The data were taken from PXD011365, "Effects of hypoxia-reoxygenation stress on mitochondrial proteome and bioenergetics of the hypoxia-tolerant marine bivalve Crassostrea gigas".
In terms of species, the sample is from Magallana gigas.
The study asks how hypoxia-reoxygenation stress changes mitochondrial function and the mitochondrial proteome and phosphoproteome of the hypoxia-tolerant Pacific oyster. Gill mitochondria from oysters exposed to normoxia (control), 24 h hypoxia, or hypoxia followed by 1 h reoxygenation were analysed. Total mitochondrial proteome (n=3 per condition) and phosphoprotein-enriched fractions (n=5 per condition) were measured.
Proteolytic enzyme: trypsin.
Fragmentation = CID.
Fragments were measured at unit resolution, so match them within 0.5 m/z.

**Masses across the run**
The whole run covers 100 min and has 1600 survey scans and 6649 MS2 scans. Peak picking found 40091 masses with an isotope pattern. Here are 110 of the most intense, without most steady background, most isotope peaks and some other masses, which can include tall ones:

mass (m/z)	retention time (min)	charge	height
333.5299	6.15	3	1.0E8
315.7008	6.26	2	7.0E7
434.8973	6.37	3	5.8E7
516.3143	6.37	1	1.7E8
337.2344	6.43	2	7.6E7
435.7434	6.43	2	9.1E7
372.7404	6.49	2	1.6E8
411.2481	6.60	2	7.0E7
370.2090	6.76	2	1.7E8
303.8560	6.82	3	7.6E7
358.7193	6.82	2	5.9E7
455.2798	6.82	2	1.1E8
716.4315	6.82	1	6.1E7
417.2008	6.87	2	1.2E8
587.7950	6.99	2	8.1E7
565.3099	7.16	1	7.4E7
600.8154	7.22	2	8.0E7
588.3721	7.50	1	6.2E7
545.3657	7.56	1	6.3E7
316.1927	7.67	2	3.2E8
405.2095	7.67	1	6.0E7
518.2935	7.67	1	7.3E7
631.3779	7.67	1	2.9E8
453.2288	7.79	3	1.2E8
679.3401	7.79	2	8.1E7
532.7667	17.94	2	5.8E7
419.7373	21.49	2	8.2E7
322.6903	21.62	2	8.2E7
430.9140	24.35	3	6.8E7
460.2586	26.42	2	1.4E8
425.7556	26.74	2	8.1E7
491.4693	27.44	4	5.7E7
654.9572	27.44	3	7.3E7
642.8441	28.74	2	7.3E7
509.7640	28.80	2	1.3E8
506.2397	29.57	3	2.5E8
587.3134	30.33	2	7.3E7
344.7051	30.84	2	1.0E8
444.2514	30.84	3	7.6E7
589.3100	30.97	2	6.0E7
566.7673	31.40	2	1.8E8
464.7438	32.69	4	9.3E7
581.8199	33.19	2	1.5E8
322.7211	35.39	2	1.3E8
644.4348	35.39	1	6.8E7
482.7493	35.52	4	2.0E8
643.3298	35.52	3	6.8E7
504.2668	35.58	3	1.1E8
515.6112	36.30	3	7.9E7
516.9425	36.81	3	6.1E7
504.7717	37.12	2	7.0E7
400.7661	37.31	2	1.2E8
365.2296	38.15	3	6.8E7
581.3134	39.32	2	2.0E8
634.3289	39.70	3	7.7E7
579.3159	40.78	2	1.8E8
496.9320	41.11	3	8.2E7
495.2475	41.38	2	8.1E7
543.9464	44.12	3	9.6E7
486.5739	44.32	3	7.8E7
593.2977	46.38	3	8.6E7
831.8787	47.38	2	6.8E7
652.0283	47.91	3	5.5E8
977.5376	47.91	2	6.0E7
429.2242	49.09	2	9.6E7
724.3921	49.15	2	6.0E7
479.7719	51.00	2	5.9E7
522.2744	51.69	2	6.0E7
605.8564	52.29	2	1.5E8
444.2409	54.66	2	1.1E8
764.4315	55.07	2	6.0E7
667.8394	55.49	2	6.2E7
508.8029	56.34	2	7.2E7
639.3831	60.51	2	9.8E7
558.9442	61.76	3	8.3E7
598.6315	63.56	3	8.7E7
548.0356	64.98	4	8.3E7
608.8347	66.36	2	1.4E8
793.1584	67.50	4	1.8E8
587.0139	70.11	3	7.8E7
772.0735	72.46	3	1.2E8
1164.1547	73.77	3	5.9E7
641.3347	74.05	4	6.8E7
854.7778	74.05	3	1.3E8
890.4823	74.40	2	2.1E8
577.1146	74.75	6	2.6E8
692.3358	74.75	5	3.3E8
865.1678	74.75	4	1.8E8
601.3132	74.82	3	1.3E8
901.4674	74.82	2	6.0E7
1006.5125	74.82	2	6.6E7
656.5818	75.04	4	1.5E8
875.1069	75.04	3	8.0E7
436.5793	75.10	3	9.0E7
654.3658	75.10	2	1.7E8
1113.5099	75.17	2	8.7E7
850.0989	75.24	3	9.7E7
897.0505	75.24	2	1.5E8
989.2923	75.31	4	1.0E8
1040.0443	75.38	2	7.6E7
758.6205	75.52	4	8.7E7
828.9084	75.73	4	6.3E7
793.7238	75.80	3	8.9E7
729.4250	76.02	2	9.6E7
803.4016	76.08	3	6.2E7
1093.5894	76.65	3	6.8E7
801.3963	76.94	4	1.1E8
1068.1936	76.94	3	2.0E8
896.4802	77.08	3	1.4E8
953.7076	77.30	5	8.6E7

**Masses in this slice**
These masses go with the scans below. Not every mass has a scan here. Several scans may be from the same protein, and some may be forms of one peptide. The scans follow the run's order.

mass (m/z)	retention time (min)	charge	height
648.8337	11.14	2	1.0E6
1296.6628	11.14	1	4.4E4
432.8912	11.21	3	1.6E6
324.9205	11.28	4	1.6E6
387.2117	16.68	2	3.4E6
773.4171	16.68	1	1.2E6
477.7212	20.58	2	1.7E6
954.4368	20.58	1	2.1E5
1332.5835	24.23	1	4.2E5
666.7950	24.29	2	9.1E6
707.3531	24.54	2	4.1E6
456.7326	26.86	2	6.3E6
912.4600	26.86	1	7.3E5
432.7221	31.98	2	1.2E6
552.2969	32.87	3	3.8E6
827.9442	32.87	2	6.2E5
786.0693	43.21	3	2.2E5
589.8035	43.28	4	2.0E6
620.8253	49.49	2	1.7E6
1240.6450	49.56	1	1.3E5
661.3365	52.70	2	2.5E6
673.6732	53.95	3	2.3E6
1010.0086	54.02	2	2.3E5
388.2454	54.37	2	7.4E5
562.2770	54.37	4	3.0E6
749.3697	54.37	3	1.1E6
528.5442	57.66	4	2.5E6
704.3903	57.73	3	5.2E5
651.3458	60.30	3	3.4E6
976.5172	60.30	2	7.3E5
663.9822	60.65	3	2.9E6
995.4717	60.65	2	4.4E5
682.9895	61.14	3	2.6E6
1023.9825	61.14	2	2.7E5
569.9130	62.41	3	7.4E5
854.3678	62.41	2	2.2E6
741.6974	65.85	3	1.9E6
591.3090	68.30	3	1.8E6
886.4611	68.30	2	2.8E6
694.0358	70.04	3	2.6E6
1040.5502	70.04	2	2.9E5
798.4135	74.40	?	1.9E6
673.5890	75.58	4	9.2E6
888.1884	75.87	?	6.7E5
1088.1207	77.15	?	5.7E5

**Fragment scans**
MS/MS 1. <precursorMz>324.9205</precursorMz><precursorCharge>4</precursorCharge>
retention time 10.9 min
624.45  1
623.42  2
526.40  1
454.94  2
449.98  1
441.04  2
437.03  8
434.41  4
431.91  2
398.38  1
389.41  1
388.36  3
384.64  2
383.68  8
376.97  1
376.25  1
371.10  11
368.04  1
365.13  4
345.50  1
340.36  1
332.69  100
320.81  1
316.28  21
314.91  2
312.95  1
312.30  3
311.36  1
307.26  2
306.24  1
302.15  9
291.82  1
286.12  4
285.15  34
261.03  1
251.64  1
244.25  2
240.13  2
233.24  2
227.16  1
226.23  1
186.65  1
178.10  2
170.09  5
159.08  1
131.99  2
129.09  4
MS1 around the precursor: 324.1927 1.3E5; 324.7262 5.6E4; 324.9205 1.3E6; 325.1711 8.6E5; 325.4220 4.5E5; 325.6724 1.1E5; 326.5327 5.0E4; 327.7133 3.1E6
Top candidate: WDPEKPGDKPK, confident, 99%
Peak identities: y1-H2O = 129.09; b2 = 302.15; y6-H2O²⁺ = 312.30; y9³⁺ = 332.69; a3 or y10³⁺ = 371.10

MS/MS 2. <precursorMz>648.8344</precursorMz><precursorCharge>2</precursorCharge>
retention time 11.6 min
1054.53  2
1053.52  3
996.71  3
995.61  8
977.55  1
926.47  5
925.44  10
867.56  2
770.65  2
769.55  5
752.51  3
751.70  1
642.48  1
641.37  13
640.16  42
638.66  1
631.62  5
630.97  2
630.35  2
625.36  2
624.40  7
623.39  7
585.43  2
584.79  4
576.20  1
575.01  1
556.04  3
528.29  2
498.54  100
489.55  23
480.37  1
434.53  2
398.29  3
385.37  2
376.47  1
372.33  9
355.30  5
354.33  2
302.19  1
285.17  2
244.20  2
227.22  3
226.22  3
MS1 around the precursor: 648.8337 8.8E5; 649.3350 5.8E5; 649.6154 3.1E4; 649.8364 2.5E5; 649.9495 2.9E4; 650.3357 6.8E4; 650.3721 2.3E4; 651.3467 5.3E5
Top candidate: WDPEKPGDKPK, confident, 99%
Peak identities: y2-H2O = 226.22; y2 = 244.20; b2 = 302.19; y3-H2O = 354.33; y3-NH3 = 355.30; y3 = 372.33; y9-H2O²⁺ = 489.55; y9²⁺ = 498.54; y10²⁺ = 556.04; y6-H2O = 623.39; y6-NH3 = 624.40; y6-NH3 iso1 = 625.36; prec-H2O²⁺ = 640.16; y6 = 641.37; y6 iso1 = 642.48; y7-NH3 = 752.51; y7 = 769.55; y7 iso1 = 770.65; b8 = 925.44; b8 iso1 = 926.47; y9 = 995.61; y9 iso1 = 996.71; b9 = 1053.52; b9 iso1 = 1054.53

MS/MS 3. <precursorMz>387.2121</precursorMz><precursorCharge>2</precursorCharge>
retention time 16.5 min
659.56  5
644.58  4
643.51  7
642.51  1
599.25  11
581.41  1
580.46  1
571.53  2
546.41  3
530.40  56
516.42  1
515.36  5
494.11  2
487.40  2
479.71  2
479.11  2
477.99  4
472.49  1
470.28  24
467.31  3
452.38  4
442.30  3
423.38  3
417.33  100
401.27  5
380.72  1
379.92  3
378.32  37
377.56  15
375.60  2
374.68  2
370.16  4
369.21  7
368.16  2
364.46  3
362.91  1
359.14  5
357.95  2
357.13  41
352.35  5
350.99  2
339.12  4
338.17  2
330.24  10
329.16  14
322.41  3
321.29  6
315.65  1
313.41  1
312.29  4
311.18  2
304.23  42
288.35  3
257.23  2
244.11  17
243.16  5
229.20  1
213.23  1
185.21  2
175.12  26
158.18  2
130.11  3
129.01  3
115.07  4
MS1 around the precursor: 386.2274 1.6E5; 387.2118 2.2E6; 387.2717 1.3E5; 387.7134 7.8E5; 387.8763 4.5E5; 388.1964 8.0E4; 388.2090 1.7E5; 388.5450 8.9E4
Top candidate: GGEILER, confident, 99%
Peak identities: b2 = 115.07; y1 = 175.12; b3 = 244.11; y2 = 304.23; a4 = 329.16; b4-H2O = 339.12; b4 = 357.13; b4 iso1 = 357.95; prec-H2O²⁺ = 378.32; y3 = 417.33; b5-H2O = 452.38; b5 = 470.28; y4 = 530.40; b6 = 599.25

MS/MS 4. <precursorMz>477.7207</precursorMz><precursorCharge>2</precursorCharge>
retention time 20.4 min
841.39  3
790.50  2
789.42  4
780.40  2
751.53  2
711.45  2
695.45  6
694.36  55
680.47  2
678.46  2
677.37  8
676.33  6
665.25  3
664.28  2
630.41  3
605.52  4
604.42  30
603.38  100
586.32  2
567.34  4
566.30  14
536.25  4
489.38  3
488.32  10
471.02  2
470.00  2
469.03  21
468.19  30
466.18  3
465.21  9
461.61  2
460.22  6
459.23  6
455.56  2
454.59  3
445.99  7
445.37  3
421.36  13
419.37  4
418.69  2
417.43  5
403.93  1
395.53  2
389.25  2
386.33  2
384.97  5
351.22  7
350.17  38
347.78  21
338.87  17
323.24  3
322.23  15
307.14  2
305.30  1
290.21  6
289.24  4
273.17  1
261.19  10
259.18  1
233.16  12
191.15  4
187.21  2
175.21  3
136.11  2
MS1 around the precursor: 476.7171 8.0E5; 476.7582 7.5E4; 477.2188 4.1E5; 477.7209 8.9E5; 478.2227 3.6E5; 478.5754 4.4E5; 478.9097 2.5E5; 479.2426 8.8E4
Top candidate: LFQM[+15.9949]EDR, confident, 99%
Peak identities: y1 = 175.21; a2 = 233.16; b2 = 261.19; y2 = 290.21; y5-H2O²⁺ = 338.87; y5²⁺ = 347.78; b3 = 389.25; y3 = 419.37; y6²⁺ = 421.36; b4 = 536.25; y4 = 566.30; y4 iso1 = 567.34; b5 = 665.25; y5-H2O = 676.33; y5-NH3 = 677.37; y5-NH3 iso1 = 678.46; y5 = 694.36; y5 iso1 = 695.45; y6 = 841.39

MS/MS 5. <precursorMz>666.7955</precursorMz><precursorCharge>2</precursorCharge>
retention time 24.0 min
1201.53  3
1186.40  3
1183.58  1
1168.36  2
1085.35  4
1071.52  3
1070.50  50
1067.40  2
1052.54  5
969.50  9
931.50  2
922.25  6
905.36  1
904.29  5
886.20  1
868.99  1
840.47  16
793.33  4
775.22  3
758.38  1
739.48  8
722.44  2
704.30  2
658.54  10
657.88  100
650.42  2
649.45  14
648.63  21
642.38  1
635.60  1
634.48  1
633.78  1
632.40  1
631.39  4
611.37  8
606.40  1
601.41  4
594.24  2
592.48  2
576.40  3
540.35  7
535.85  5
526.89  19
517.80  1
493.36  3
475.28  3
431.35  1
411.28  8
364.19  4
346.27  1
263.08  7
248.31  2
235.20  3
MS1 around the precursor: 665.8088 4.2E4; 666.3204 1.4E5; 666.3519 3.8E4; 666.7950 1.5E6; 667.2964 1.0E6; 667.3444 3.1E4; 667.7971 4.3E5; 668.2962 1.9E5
Top candidate: MMTETQAEYTK, confident, 99%
Peak identities: a2 = 235.20; y2 = 248.31; b2 = 263.08; b3 = 364.19; y3 = 411.28; b4-H2O = 475.28; b4 = 493.36; y9-H2O²⁺ = 526.89; y9²⁺ = 535.85; y4 = 540.35; b5-H2O = 576.40; b5 = 594.24; y10²⁺ = 601.41; y5 = 611.37; prec-H2O²⁺ = 657.88; prec-NH3²⁺ = 658.54; b6-H2O = 704.30; y6 = 739.48; b7 = 793.33; y7 = 840.47; y8 = 969.50; y9-H2O = 1052.54; b9-H2O = 1067.40; y9 = 1070.50; y9 iso1 = 1071.52; b9 = 1085.35; y10-H2O = 1183.58; b10 = 1186.40; y10 = 1201.53

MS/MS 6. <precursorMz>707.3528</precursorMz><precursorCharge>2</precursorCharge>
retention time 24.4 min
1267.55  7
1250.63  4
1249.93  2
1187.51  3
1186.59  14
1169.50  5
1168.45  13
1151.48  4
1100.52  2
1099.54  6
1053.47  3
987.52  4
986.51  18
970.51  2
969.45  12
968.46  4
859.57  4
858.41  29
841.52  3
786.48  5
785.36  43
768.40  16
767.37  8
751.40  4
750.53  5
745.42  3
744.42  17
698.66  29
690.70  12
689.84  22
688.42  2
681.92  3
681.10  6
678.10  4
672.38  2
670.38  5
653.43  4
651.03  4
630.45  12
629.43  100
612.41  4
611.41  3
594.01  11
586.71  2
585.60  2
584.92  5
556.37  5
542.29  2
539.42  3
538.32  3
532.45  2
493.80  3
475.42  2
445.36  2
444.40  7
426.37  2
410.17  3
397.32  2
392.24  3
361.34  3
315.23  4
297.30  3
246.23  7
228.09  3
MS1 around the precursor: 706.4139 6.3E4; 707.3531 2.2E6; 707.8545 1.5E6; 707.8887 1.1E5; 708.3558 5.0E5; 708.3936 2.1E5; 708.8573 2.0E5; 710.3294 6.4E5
Top candidate: LNSLQNDPGNDVK, confident, 99%
Peak identities: b2 = 228.09; y2 = 246.23; b3-H2O = 297.30; b3 = 315.23; y3 = 361.34; b4-H2O = 410.17; y4 = 475.42; y9²⁺ = 493.80; y5 = 532.45; b5-H2O = 538.32; b5-NH3 = 539.42; b5 = 556.37; y11²⁺ = 594.01; y6-H2O = 611.41; y6-NH3 = 612.41; y6 = 629.43; y6 iso1 = 630.45; y12²⁺ = 651.03; b6-NH3 = 653.43; b6 = 670.38; prec-H2O²⁺ = 698.66; y7 = 744.42; y7 iso1 = 745.42; b7-H2O = 767.37; b7-NH3 = 768.40; b7 = 785.36; b7 iso1 = 786.48; y8 = 858.41; y8 iso1 = 859.57; y9-H2O = 968.46; y9-NH3 = 969.45; y9-NH3 iso1 = 970.51; y9 = 986.51; y9 iso1 = 987.52; b10 = 1053.47; y10 = 1099.54; y10 iso1 = 1100.52; b11-NH3 = 1151.48; b11 = 1168.45; y11 = 1186.59; y11 iso1 = 1187.51; b12-NH3 = 1250.63; b12 = 1267.55

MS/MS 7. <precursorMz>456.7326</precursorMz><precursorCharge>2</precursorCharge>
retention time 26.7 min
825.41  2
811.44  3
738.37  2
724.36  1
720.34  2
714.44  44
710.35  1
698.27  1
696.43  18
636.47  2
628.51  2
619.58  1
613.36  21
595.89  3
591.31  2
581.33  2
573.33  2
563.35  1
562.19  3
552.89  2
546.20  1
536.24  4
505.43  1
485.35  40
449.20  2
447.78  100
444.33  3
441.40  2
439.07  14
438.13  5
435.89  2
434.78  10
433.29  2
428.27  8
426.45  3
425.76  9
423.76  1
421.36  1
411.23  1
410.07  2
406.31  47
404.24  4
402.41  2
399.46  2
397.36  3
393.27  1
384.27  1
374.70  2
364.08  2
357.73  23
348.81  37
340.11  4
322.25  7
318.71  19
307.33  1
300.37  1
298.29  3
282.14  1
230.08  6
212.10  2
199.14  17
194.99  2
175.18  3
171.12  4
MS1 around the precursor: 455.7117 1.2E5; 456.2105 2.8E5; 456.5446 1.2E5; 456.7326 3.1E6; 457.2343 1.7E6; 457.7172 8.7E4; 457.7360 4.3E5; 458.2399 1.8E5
Top candidate: TPTQYFR, confident, 99%
Peak identities: a2 = 171.12; y1 = 175.18; b2 = 199.14; y2 = 322.25; y5-H2O²⁺ = 348.81; y5²⁺ = 357.73; y6²⁺ = 406.31; b4 = 428.27; prec-H2O²⁺ = 447.78; y3 = 485.35; b5 = 591.31; y4 = 613.36; y5-H2O = 696.43; y5 = 714.44; y6 = 811.44

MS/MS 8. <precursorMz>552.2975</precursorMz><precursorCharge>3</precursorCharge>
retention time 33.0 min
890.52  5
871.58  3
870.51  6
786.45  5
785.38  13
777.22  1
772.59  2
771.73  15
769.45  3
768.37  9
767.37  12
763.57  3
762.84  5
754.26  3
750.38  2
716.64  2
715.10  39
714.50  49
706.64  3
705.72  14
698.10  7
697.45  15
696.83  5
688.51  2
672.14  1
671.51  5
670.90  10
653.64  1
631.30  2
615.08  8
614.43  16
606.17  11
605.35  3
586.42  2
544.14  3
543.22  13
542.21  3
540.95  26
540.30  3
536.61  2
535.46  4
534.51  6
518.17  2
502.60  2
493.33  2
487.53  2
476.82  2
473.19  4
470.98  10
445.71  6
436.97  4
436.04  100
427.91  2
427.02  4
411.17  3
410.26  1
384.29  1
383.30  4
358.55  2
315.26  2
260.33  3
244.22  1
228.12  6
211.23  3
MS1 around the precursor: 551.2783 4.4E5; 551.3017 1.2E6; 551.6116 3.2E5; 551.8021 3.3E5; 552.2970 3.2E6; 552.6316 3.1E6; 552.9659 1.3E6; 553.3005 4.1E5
Relative to scan 6, the neutral mass is about 241.18 Da heavier. Recurring here: that scan's b2 and b7. Shifted by that mass, divided by the ion's charge: that scan's y6 to 870.51 (y8 here), y9²⁺ to 614.43 (y11²⁺ here), y11²⁺ to 714.50 (y13²⁺ here), y12²⁺ to 771.73 (y14²⁺ here).
Top candidate: LNSLQNDPGNDVKLK, confident, 99%
Peak identities: b2 = 228.12; y2 = 260.33; y8²⁺ = 436.04; y9²⁺ = 493.33; y11²⁺ = 614.43; y12²⁺ = 670.90; y13-H2O²⁺ or y13-NH3²⁺ = 705.72; y13²⁺ = 714.50; b7-H2O = 767.37; y14²⁺ = 771.73; b7 = 785.38; b7 iso1 = 786.45; y8 = 870.51; y8 iso1 = 871.58

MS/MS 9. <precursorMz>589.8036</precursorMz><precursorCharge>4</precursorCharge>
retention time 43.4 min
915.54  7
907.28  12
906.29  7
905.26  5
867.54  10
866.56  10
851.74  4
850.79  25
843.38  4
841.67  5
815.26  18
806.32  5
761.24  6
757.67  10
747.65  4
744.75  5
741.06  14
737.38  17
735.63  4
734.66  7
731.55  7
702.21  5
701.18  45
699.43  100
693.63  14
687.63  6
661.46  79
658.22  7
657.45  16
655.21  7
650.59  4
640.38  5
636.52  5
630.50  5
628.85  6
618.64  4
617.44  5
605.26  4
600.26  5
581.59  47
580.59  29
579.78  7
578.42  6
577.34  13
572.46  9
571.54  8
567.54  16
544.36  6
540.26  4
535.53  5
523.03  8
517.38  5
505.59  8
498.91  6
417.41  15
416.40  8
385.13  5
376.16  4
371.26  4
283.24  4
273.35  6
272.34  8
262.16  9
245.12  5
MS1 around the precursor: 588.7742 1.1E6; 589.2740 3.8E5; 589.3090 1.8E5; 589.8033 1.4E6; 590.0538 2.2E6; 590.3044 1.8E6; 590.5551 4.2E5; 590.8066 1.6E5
Top candidate: FNNPAIADLSDENRPNKLAEK, confident, 99%
Peak identities: b2-NH3 = 245.12; b2 = 262.16; b3 = 376.16; b5 = 544.36; y15³⁺ = 567.54; y11²⁺ or b6 = 657.45; y18³⁺ = 661.46; y19³⁺ = 699.43; y12²⁺ or b13²⁺ = 701.18; y20³⁺ or b20³⁺ = 737.38; y13²⁺ = 757.67; y14²⁺ = 815.26; b8 = 843.38; y15²⁺ = 850.79; y16²⁺ = 907.28

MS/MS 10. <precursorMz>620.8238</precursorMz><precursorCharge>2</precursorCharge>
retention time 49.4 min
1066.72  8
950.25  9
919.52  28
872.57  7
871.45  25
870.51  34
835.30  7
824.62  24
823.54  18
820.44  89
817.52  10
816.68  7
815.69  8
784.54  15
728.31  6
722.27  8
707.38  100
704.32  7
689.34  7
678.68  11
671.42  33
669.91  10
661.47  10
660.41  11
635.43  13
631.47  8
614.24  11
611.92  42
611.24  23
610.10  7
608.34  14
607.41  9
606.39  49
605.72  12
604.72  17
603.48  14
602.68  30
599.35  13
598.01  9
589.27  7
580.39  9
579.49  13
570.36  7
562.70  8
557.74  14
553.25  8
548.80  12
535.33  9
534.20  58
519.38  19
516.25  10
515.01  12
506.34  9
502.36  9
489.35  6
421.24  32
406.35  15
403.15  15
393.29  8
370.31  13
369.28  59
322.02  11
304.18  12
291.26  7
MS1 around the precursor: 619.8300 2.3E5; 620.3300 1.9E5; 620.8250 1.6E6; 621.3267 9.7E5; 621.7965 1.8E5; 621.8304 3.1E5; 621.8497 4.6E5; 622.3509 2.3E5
Top candidate: SSFVITSIDGSK, confident, 99%
Peak identities: y3 = 291.26; b3-H2O = 304.18; b3 = 322.02; a4 = 393.29; b4-H2O = 403.15; y4 = 406.35; b4 = 421.24; a5 = 506.34; y5 = 519.38; b5 or y10²⁺ = 534.20; y6-NH3 = 589.27; y6 = 606.39; y6 iso1 = 607.41; prec-H2O²⁺ = 611.92; b6 = 635.43; y7-H2O = 689.34; b7-H2O = 704.32; y7 = 707.38; b7 = 722.27; b8-H2O = 817.52; y8 = 820.44; y9 = 919.52; y10 = 1066.72

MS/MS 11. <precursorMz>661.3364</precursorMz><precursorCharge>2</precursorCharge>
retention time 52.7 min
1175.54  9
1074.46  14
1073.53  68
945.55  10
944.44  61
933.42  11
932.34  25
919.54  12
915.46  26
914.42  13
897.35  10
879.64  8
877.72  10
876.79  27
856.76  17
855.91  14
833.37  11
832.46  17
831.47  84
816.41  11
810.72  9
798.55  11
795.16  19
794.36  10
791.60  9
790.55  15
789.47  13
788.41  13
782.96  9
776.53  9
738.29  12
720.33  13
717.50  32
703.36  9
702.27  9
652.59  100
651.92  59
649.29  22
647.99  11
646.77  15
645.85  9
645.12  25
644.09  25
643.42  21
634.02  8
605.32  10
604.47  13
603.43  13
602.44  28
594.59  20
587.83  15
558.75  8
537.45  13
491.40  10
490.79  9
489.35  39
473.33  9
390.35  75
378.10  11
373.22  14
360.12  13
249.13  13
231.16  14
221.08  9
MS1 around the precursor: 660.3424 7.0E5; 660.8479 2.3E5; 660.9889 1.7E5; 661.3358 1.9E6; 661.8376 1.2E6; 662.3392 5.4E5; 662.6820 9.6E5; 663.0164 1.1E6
Top candidate: FTELNDLVNEK, confident, 99%
Peak identities: a2 = 221.08; b2-H2O = 231.16; b2 = 249.13; b3-H2O = 360.12; y3-NH3 = 373.22; b3 = 378.10; y3 = 390.35; b4-H2O = 473.33; y4 = 489.35; b4 = 491.40; y9²⁺ = 537.45; y10²⁺ = 587.83; y5 = 602.44; y5 iso1 = 603.43; prec-H2O²⁺ = 652.59; b6-H2O = 702.27; b6-NH3 = 703.36; y6 = 717.50; b6 = 720.33; b7-NH3 = 816.41; y7 = 831.47; y7 iso1 = 832.46; b8-H2O = 914.42; b8-NH3 = 915.46; b8 = 932.34; b8 iso1 = 933.42; y8 = 944.44; y8 iso1 = 945.55; y9 = 1073.53; y9 iso1 = 1074.46; b10 = 1175.54

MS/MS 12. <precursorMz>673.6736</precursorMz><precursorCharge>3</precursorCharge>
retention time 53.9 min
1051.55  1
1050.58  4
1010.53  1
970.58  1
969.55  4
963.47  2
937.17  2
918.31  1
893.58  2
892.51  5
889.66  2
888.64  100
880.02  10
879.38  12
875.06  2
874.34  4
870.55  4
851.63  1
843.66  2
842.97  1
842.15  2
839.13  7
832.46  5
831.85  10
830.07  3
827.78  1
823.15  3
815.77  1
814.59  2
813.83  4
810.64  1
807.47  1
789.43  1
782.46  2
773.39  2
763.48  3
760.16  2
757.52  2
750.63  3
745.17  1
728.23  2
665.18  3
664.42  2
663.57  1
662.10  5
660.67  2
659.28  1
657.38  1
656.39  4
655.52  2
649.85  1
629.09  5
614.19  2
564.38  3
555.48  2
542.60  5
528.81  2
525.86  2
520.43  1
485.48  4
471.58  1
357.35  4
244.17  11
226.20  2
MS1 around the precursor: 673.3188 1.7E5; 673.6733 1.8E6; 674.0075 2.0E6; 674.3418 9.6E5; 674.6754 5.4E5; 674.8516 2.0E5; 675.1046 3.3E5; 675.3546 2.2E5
Top candidate: LQRDDELVSAEDQYLPK, confident, 99%
Peak identities: y2 = 244.17; y3 = 357.35; y9²⁺ = 525.86; b10-H2O²⁺ = 555.48; b10²⁺ = 564.38; b11²⁺ = 629.09; b13²⁺ = 750.63; y6 = 763.48; b14²⁺ = 831.85; b7 = 870.55; b15-H2O²⁺ = 879.38; b15²⁺ = 888.64; y7 = 892.51; y7 iso1 = 893.58; b16²⁺ = 937.17; b8 = 969.55; b8 iso1 = 970.58; y9 = 1050.58; y9 iso1 = 1051.55

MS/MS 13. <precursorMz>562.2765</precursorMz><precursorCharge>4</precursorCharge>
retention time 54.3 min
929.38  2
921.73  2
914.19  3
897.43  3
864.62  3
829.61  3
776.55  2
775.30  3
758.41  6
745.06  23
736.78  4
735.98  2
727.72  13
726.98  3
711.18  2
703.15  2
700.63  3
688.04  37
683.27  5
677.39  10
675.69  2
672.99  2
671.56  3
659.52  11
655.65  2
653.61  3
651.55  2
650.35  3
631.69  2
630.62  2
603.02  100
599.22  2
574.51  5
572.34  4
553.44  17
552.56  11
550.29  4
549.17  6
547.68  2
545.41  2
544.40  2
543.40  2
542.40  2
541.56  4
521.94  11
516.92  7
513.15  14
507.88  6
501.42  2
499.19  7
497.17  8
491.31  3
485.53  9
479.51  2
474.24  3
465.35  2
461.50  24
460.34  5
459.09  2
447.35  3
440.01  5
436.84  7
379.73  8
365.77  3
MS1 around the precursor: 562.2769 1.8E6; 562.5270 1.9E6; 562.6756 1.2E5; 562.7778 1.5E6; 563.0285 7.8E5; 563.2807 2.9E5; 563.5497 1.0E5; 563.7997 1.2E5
Top candidate: AKWDAWNGLGDISQDDAKQK, confident, 99%
Peak identities: y4 = 474.24; y14³⁺ = 497.17; b9²⁺ = 521.94; y11²⁺ = 603.02; y12²⁺ = 659.52; y13²⁺ = 688.04; y14²⁺ = 745.06; b6 = 758.41; b8 = 929.38

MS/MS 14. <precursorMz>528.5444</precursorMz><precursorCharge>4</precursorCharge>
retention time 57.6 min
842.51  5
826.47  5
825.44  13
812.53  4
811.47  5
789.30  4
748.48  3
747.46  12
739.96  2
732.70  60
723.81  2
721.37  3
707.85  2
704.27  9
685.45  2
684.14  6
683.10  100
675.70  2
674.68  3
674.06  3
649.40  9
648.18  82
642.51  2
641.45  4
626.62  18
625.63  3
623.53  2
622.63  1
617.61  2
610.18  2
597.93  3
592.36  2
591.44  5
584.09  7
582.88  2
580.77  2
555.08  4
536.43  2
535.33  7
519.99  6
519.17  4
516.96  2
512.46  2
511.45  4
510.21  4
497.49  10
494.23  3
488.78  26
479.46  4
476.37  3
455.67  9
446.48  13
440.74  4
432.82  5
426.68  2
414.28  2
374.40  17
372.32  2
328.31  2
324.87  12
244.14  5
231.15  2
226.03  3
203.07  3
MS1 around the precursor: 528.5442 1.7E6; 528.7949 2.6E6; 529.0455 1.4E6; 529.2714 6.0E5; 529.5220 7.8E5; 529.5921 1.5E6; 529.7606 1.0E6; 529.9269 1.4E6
Top candidate: AVLDKYGFKNDIVLYQPK, confident, 99%
Peak identities: y2 = 244.14; y5²⁺ = 324.87; b7²⁺ or y6²⁺ = 374.40; y11³⁺ or b12³⁺ = 455.67; y4 = 535.33; y4 iso1 = 536.43; b11²⁺ = 626.62; y16³⁺ or y5 = 648.18; y11²⁺ or b12²⁺ = 683.10; b13²⁺ = 732.70; y6 or b7 = 747.46; y7-H2O = 842.51

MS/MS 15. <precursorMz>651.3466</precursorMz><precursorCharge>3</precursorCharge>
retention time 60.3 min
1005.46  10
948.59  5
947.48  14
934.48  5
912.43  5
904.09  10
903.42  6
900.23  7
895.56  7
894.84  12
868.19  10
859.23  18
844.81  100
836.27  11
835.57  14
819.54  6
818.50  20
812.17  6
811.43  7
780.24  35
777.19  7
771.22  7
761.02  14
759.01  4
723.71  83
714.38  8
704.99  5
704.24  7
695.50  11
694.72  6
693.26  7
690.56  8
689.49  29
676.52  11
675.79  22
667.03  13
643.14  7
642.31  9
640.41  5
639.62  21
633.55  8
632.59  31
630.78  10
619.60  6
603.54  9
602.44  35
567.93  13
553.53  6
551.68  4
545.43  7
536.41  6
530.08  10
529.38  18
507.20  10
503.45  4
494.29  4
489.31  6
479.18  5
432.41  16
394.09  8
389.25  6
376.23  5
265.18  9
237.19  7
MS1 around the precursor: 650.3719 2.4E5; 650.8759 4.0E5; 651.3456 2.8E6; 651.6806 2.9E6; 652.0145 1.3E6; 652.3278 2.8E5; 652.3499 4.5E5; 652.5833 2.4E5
Top candidate: YTELGEKLAEESGITIAK, confident, 99%
Peak identities: a2 = 237.19; b2 = 265.18; b3-H2O = 376.23; b3 = 394.09; y4 = 432.41; b4-H2O = 489.31; b9²⁺ = 503.45; b4 = 507.20; y5 = 545.43; b10²⁺ = 567.93; y6 = 602.44; y6 iso1 = 603.54; y12²⁺ = 630.78; b11²⁺ = 632.59; b12-H2O²⁺ = 667.03; b12²⁺ = 675.79; y7 = 689.49; y7 iso1 = 690.56; b6 = 693.26; y14²⁺ = 723.71; b14²⁺ = 761.02; y15²⁺ = 780.24; b15²⁺ = 811.43; y8 = 818.50; y8 iso1 = 819.54; y16-H2O²⁺ = 835.57; y16²⁺ = 844.81; b16-H2O²⁺ = 859.23; b16²⁺ = 868.19; b17²⁺ = 903.42; b8 = 934.48; y9 = 947.48; y9 iso1 = 948.59; b9 = 1005.46

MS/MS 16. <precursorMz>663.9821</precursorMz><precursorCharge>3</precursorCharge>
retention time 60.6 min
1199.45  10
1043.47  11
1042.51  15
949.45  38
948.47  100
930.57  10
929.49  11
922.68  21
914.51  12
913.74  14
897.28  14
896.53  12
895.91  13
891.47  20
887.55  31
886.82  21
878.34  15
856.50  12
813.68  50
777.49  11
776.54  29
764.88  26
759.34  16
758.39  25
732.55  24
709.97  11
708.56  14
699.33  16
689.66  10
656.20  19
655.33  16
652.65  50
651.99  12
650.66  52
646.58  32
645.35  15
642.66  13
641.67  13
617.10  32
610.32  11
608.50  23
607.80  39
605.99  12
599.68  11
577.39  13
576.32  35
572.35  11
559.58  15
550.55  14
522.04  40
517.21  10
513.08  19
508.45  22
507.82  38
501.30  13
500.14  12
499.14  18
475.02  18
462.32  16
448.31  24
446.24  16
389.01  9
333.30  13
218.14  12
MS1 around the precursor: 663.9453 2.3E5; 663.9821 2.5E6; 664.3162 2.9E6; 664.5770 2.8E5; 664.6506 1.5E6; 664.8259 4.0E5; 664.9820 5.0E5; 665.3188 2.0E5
Compared with scan 13, this peptide measures about 256.15 Da lighter. Recurring here: scan 13's b6, b8 and b9²⁺. Shifted by that mass, divided by the ion's charge: that scan's y4 to 218.14 (y2 here), y11²⁺ to 475.02 (y9²⁺ here), y14²⁺ to 617.10 (y12²⁺ here).
Top candidate: AKWDAWNGLGDISQDDAK, confident, 99%
Peak identities: y2 = 218.14; y3 = 333.30; y8²⁺ = 446.24; y4 = 448.31; y9²⁺ = 475.02; b4 = 501.30; b9²⁺ = 522.04; b10²⁺ = 550.55; b5 = 572.35; y5 = 576.32; y5 iso1 = 577.39; b11²⁺ = 607.80; y12²⁺ = 617.10; y6-H2O = 645.35; b12-H2O²⁺ = 655.33; y13²⁺ = 709.97; b6 = 758.39; y7 = 776.54; y7 iso1 = 777.49; y8 = 891.47; y16²⁺ = 895.91; b17²⁺ = 922.68; b8 = 929.49; y9 = 948.47; y9 iso1 = 949.45; b9 = 1042.51; b9 iso1 = 1043.47

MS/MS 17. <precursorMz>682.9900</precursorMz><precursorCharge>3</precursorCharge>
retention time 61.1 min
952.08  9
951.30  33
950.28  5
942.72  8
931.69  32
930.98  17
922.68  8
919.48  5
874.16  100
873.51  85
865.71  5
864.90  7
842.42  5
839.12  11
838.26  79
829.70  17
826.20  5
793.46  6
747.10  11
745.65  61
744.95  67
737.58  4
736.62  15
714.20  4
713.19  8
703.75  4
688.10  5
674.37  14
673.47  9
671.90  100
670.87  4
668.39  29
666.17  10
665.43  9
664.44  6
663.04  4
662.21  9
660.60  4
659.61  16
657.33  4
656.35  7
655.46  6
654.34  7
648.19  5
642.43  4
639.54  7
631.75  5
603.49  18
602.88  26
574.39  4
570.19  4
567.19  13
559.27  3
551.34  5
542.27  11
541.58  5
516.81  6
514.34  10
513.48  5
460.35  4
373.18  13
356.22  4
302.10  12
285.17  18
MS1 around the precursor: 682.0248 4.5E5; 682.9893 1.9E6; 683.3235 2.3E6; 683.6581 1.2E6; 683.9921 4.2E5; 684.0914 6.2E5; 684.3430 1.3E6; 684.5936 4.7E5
Compared with scan 13, this peptide measures about 199.13 Da lighter. Shared peaks include scan 13's y11²⁺, y12²⁺, y13²⁺ and y14²⁺. Shifted by that mass: scan 13's b6 to 559.27 (b4 here).
Top candidate: WDAWNGLGDISQDDAKQK, confident, 99%
Peak identities: b2 = 302.10; b3 = 373.18; y9²⁺ = 516.81; b4 = 559.27; y10²⁺ = 574.39; y11²⁺ = 602.88; y12²⁺ = 659.61; b5 = 673.47; y13²⁺ = 688.10; y14²⁺ = 744.95; y15²⁺ = 838.26; y16²⁺ = 873.51; y8 = 919.48; y17²⁺ = 930.98; b17²⁺ = 951.30

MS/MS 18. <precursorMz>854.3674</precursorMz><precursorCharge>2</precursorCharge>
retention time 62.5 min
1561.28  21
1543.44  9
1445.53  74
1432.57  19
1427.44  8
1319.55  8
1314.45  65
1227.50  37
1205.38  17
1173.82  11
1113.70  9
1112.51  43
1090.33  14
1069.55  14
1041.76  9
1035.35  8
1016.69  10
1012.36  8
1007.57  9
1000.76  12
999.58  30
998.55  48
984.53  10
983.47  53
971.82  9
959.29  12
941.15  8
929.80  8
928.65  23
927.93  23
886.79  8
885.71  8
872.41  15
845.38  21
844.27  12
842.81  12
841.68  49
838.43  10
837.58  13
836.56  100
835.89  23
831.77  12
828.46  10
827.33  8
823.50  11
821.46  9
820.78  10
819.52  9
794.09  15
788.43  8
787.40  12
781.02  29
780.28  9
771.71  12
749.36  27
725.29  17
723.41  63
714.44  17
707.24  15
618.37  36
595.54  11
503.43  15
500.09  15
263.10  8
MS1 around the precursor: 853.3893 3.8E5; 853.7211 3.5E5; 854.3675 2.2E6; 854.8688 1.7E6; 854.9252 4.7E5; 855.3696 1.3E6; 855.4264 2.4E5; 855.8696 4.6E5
Top candidate: YVMSDEFSMDNLEK, confident, 99%
Peak identities: b2 = 263.10; y4 = 503.43; y5 = 618.37; b6-H2O = 707.24; y12²⁺ = 723.41; b6 = 725.29; y6 = 749.36; y7 = 836.56; y7 iso1 = 837.58; prec-H2O²⁺ = 845.38; b7 = 872.41; b8-H2O = 941.15; b8 = 959.29; y8 = 983.47; y8 iso1 = 984.53; b9 = 1090.33; y9 = 1112.51; y9 iso1 = 1113.70; b10 = 1205.38; y10 = 1227.50; y11 = 1314.45; b11 = 1319.55; y12-H2O = 1427.44; b12 = 1432.57; y12 = 1445.53

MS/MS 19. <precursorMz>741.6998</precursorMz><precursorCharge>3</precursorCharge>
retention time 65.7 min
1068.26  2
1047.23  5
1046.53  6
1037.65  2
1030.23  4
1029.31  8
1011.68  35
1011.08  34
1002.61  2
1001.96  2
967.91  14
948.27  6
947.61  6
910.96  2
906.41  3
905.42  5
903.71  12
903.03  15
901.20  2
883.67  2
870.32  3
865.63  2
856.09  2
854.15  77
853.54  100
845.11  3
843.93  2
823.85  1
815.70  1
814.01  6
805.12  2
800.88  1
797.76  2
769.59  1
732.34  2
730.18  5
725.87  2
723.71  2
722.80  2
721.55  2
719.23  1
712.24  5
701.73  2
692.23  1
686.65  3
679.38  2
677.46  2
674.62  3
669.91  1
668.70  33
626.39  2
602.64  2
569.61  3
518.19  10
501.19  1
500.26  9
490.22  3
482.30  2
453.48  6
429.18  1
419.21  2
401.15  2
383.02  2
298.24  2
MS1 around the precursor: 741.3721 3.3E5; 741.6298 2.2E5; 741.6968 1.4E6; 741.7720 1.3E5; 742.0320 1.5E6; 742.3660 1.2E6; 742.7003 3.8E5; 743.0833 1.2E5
Top candidate: MASEVPADSLGDEWKGYVLR, confident, 99%
Peak identities: b5-H2O = 500.26; b5-H2O iso1 = 501.19; b5 = 518.19; y11²⁺ = 668.70; y15²⁺ = 853.54; b9-H2O = 870.32; y16²⁺ = 903.03; y17²⁺ = 967.91; y18²⁺ = 1011.08; y19²⁺ = 1046.53

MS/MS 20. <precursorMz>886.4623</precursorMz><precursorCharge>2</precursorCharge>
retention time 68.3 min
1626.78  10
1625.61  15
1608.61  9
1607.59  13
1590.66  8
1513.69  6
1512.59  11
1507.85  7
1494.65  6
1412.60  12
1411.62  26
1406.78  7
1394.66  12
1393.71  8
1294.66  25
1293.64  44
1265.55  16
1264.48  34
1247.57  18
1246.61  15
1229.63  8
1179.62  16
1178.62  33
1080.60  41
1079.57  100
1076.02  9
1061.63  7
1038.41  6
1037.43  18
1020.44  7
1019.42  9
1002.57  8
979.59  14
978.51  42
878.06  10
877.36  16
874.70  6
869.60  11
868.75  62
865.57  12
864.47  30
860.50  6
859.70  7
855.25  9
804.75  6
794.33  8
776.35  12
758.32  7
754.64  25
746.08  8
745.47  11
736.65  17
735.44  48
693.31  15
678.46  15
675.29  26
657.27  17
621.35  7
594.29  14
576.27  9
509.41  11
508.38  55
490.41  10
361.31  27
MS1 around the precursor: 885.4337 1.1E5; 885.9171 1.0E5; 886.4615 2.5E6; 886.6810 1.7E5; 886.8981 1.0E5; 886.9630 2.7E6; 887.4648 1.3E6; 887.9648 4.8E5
Top candidate: YTTLDVTNEGGIFTIK, confident, 99%
Peak identities: y3 = 361.31; y4 = 508.38; y4 iso1 = 509.41; b5-H2O = 576.27; b5 = 594.29; y5 = 621.35; b6-H2O = 675.29; y6 = 678.46; b6 = 693.31; y7 = 735.44; y14-H2O²⁺ = 745.47; y14²⁺ = 754.64; b7-H2O = 776.35; b7 = 794.33; y8 = 864.47; y8 iso1 = 865.57; prec-H2O²⁺ = 877.36; y9 = 978.51; y9 iso1 = 979.59; b9-H2O = 1019.42; b9 = 1037.43; b9 iso1 = 1038.41; y10-H2O = 1061.63; y10 = 1079.57; y10 iso1 = 1080.60; y11 = 1178.62; y11 iso1 = 1179.62; b12-H2O = 1246.61; b12-NH3 = 1247.57; b12 = 1264.48; b12 iso1 = 1265.55; y12 = 1293.64; y12 iso1 = 1294.66; b13-H2O = 1393.71; b13-NH3 = 1394.66; y13 = 1406.78; b13 = 1411.62; b13 iso1 = 1412.60; b14-H2O = 1494.65; y14 = 1507.85; b14 = 1512.59; b14 iso1 = 1513.69

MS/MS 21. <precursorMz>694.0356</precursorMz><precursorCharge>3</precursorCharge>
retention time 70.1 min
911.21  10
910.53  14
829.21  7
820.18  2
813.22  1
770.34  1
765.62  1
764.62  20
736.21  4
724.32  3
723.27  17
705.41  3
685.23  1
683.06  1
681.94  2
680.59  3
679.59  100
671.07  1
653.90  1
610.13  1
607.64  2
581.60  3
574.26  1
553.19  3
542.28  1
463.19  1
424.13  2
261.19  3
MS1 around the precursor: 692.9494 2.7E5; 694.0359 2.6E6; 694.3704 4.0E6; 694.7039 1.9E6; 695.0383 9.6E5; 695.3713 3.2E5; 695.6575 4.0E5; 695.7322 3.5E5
Top candidate: MEYEGIPVPANAIALINHK, fairly confident, 90%
Peak identities: b2 = 261.19; b3 = 424.13; b4 = 553.19; y11²⁺ = 581.60; y17³⁺ = 607.64; y13²⁺ = 679.59; b6-H2O = 705.41; b6 = 723.27; b6 iso1 = 724.32; y14²⁺ = 736.21; y15²⁺ = 764.62; y16²⁺ = 829.21; y17²⁺ = 910.53

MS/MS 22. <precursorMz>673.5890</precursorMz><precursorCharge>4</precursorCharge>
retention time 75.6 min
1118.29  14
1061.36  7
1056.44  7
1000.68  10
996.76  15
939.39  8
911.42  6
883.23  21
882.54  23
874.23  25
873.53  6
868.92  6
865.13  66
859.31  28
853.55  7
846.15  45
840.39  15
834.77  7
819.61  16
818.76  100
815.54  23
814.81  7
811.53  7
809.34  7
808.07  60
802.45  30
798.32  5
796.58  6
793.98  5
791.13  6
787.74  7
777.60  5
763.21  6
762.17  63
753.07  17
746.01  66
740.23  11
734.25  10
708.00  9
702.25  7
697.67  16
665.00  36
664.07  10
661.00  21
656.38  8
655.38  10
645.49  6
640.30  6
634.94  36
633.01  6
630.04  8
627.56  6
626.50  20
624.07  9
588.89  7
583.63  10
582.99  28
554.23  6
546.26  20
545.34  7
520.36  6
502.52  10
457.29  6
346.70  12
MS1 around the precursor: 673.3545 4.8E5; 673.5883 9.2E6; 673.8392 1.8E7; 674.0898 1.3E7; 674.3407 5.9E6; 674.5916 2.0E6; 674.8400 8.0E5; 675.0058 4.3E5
Top candidate: VGNWNEDIQLEEDTLKDFLEKR, confident, 99%
Peak identities: y5²⁺ = 346.70; b4 = 457.29; y4 = 545.34; y13³⁺ = 546.26; b5-NH3 = 554.23; y15³⁺ = 626.50; y10²⁺ = 633.01; y16³⁺ = 665.00; y11²⁺ = 697.67; y17³⁺ = 708.00; y18³⁺ = 746.01; y12-H2O²⁺ = 753.07; y12²⁺ = 762.17; b7-NH3 = 798.32; y19³⁺ = 808.07; y13²⁺ = 818.76; y20³⁺ = 846.15; y21³⁺ = 865.13; y14²⁺ = 882.54; b8-NH3 = 911.42; y15²⁺ = 939.39; y16²⁺ = 996.76; b17²⁺ = 1000.68; b9 = 1056.44; y18²⁺ = 1118.29

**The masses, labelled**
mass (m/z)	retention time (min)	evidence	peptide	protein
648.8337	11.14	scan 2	WDPEKPGDKPK	Succinate dehydrogenase [ubiquinone] iron-sulfur subunit, mitochondrial (A0A8W8KI85)
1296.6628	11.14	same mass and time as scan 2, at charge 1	WDPEKPGDKPK	Succinate dehydrogenase [ubiquinone] iron-sulfur subunit, mitochondrial (A0A8W8KI85)
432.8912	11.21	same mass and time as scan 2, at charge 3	WDPEKPGDKPK	Succinate dehydrogenase [ubiquinone] iron-sulfur subunit, mitochondrial (A0A8W8KI85)
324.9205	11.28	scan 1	WDPEKPGDKPK	Succinate dehydrogenase [ubiquinone] iron-sulfur subunit, mitochondrial (A0A8W8KI85)
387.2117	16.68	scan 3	GGEILER	Peroxisomal 3,2-trans-enoyl-CoA isomerase (K1R6C2)
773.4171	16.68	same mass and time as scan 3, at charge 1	GGEILER	Peroxisomal 3,2-trans-enoyl-CoA isomerase (K1R6C2)
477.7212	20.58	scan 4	LFQM[+15.9949]EDR	Succinate dehydrogenase [ubiquinone] iron-sulfur subunit, mitochondrial (A0A8W8KI85)
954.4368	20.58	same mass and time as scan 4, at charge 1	LFQM[+15.9949]EDR	Succinate dehydrogenase [ubiquinone] iron-sulfur subunit, mitochondrial (A0A8W8KI85)
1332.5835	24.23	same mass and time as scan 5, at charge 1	MMTETQAEYTK	Tetraspanin (K1QBC6)
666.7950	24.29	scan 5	MMTETQAEYTK	Tetraspanin (K1QBC6)
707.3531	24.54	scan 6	LNSLQNDPGNDVK	Peroxisomal 3,2-trans-enoyl-CoA isomerase (K1R6C2)
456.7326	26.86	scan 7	TPTQYFR	phosphoenolpyruvate mutase (K1RHB3)
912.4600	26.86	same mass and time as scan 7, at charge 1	TPTQYFR	phosphoenolpyruvate mutase (K1RHB3)
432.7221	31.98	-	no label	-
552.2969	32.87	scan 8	LNSLQNDPGNDVKLK	Peroxisomal 3,2-trans-enoyl-CoA isomerase (K1R6C2)
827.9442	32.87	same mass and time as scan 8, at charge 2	LNSLQNDPGNDVKLK	Peroxisomal 3,2-trans-enoyl-CoA isomerase (K1R6C2)
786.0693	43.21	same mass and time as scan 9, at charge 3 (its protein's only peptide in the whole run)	FNNPAIADLSDENRPNKLAEK	Mitochondria-eating protein (A0A8W8KW81) (rests on one peptide)
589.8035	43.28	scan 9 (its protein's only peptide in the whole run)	FNNPAIADLSDENRPNKLAEK	Mitochondria-eating protein (A0A8W8KW81) (rests on one peptide)
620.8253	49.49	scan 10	SSFVITSIDGSK	Uncharacterized protein C15orf26-like protein (K1RQ81)
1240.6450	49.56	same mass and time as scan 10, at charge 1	SSFVITSIDGSK	Uncharacterized protein C15orf26-like protein (K1RQ81)
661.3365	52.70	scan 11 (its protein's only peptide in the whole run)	FTELNDLVNEK	Allantoate amidinohydrolase (K1QWU9) (rests on one peptide)
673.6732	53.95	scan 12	LQRDDELVSAEDQYLPK	phosphoenolpyruvate mutase (K1RHB3)
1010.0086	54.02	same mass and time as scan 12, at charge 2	LQRDDELVSAEDQYLPK	phosphoenolpyruvate mutase (K1RHB3)
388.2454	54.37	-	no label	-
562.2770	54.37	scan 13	AKWDAWNGLGDISQDDAKQK	Peroxisomal 3,2-trans-enoyl-CoA isomerase (K1R6C2)
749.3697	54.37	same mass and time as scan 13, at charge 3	AKWDAWNGLGDISQDDAKQK	Peroxisomal 3,2-trans-enoyl-CoA isomerase (K1R6C2)
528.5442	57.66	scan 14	AVLDKYGFKNDIVLYQPK	Protein disulfide-isomerase (A0A8W8I1E8)
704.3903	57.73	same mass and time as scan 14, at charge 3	AVLDKYGFKNDIVLYQPK	Protein disulfide-isomerase (A0A8W8I1E8)
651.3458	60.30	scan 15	YTELGEKLAEESGITIAK	Protein disulfide-isomerase (A0A8W8I1E8)
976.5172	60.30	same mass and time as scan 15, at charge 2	YTELGEKLAEESGITIAK	Protein disulfide-isomerase (A0A8W8I1E8)
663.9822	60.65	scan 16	AKWDAWNGLGDISQDDAK	Peroxisomal 3,2-trans-enoyl-CoA isomerase (K1R6C2)
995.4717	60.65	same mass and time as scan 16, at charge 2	AKWDAWNGLGDISQDDAK	Peroxisomal 3,2-trans-enoyl-CoA isomerase (K1R6C2)
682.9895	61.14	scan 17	WDAWNGLGDISQDDAKQK	Peroxisomal 3,2-trans-enoyl-CoA isomerase (K1R6C2)
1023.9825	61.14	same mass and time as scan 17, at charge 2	WDAWNGLGDISQDDAKQK	Peroxisomal 3,2-trans-enoyl-CoA isomerase (K1R6C2)
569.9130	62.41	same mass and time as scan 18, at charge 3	YVMSDEFSMDNLEK	Protein disulfide-isomerase (A0A8W8I1E8)
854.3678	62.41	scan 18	YVMSDEFSMDNLEK	Protein disulfide-isomerase (A0A8W8I1E8)
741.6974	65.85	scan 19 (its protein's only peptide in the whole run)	MASEVPADSLGDEWKGYVLR	40S ribosomal protein S6 (A0A8W8I4X4) (rests on one peptide)
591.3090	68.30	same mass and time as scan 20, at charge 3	YTTLDVTNEGGIFTIK	Peroxisomal 3,2-trans-enoyl-CoA isomerase (K1R6C2)
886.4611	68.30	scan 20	YTTLDVTNEGGIFTIK	Peroxisomal 3,2-trans-enoyl-CoA isomerase (K1R6C2)
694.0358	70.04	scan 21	MEYEGIPVPANAIALINHK	Uncharacterized protein C15orf26-like protein (K1RQ81)
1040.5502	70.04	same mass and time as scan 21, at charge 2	MEYEGIPVPANAIALINHK	Uncharacterized protein C15orf26-like protein (K1RQ81)
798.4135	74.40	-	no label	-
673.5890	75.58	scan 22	VGNWNEDIQLEEDTLKDFLEKR	Uncharacterized protein C15orf26-like protein (K1RQ81)
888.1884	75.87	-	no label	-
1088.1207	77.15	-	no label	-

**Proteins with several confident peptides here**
- Scans 1, 2 and 4: 2 peptides of Succinate dehydrogenase [ubiquinone] iron-sulfur subunit, mitochondrial (A0A8W8KI85, Magallana gigas). These scans cover residues 46-56 and 232-238 of its 285 residues.
- Scans 3, 6, 8, 13, 16, 17 and 20: 7 peptides of Peroxisomal 3,2-trans-enoyl-CoA isomerase (CGI_10011875, K1R6C2, Magallana gigas). These scans cover residues 32-46, 73-92, 120-135 and 202-208 of its 377 residues.
- Scans 7 and 12: 2 peptides of phosphoenolpyruvate mutase (CGI_10022015, K1RHB3, Magallana gigas). These scans cover residues 253-259 and 309-325 of its 326 residues.
- Scans 10, 21 and 22: 3 peptides of Uncharacterized protein C15orf26-like protein (CGI_10024666, K1RQ81, Magallana gigas). These scans cover residues 13-34, 129-140 and 208-226 of its 285 residues.
- Scans 14, 15 and 18: 3 peptides of Protein disulfide-isomerase (A0A8W8I1E8, Magallana gigas). These scans cover residues 183-200, 325-338 and 403-420 of its 492 residues.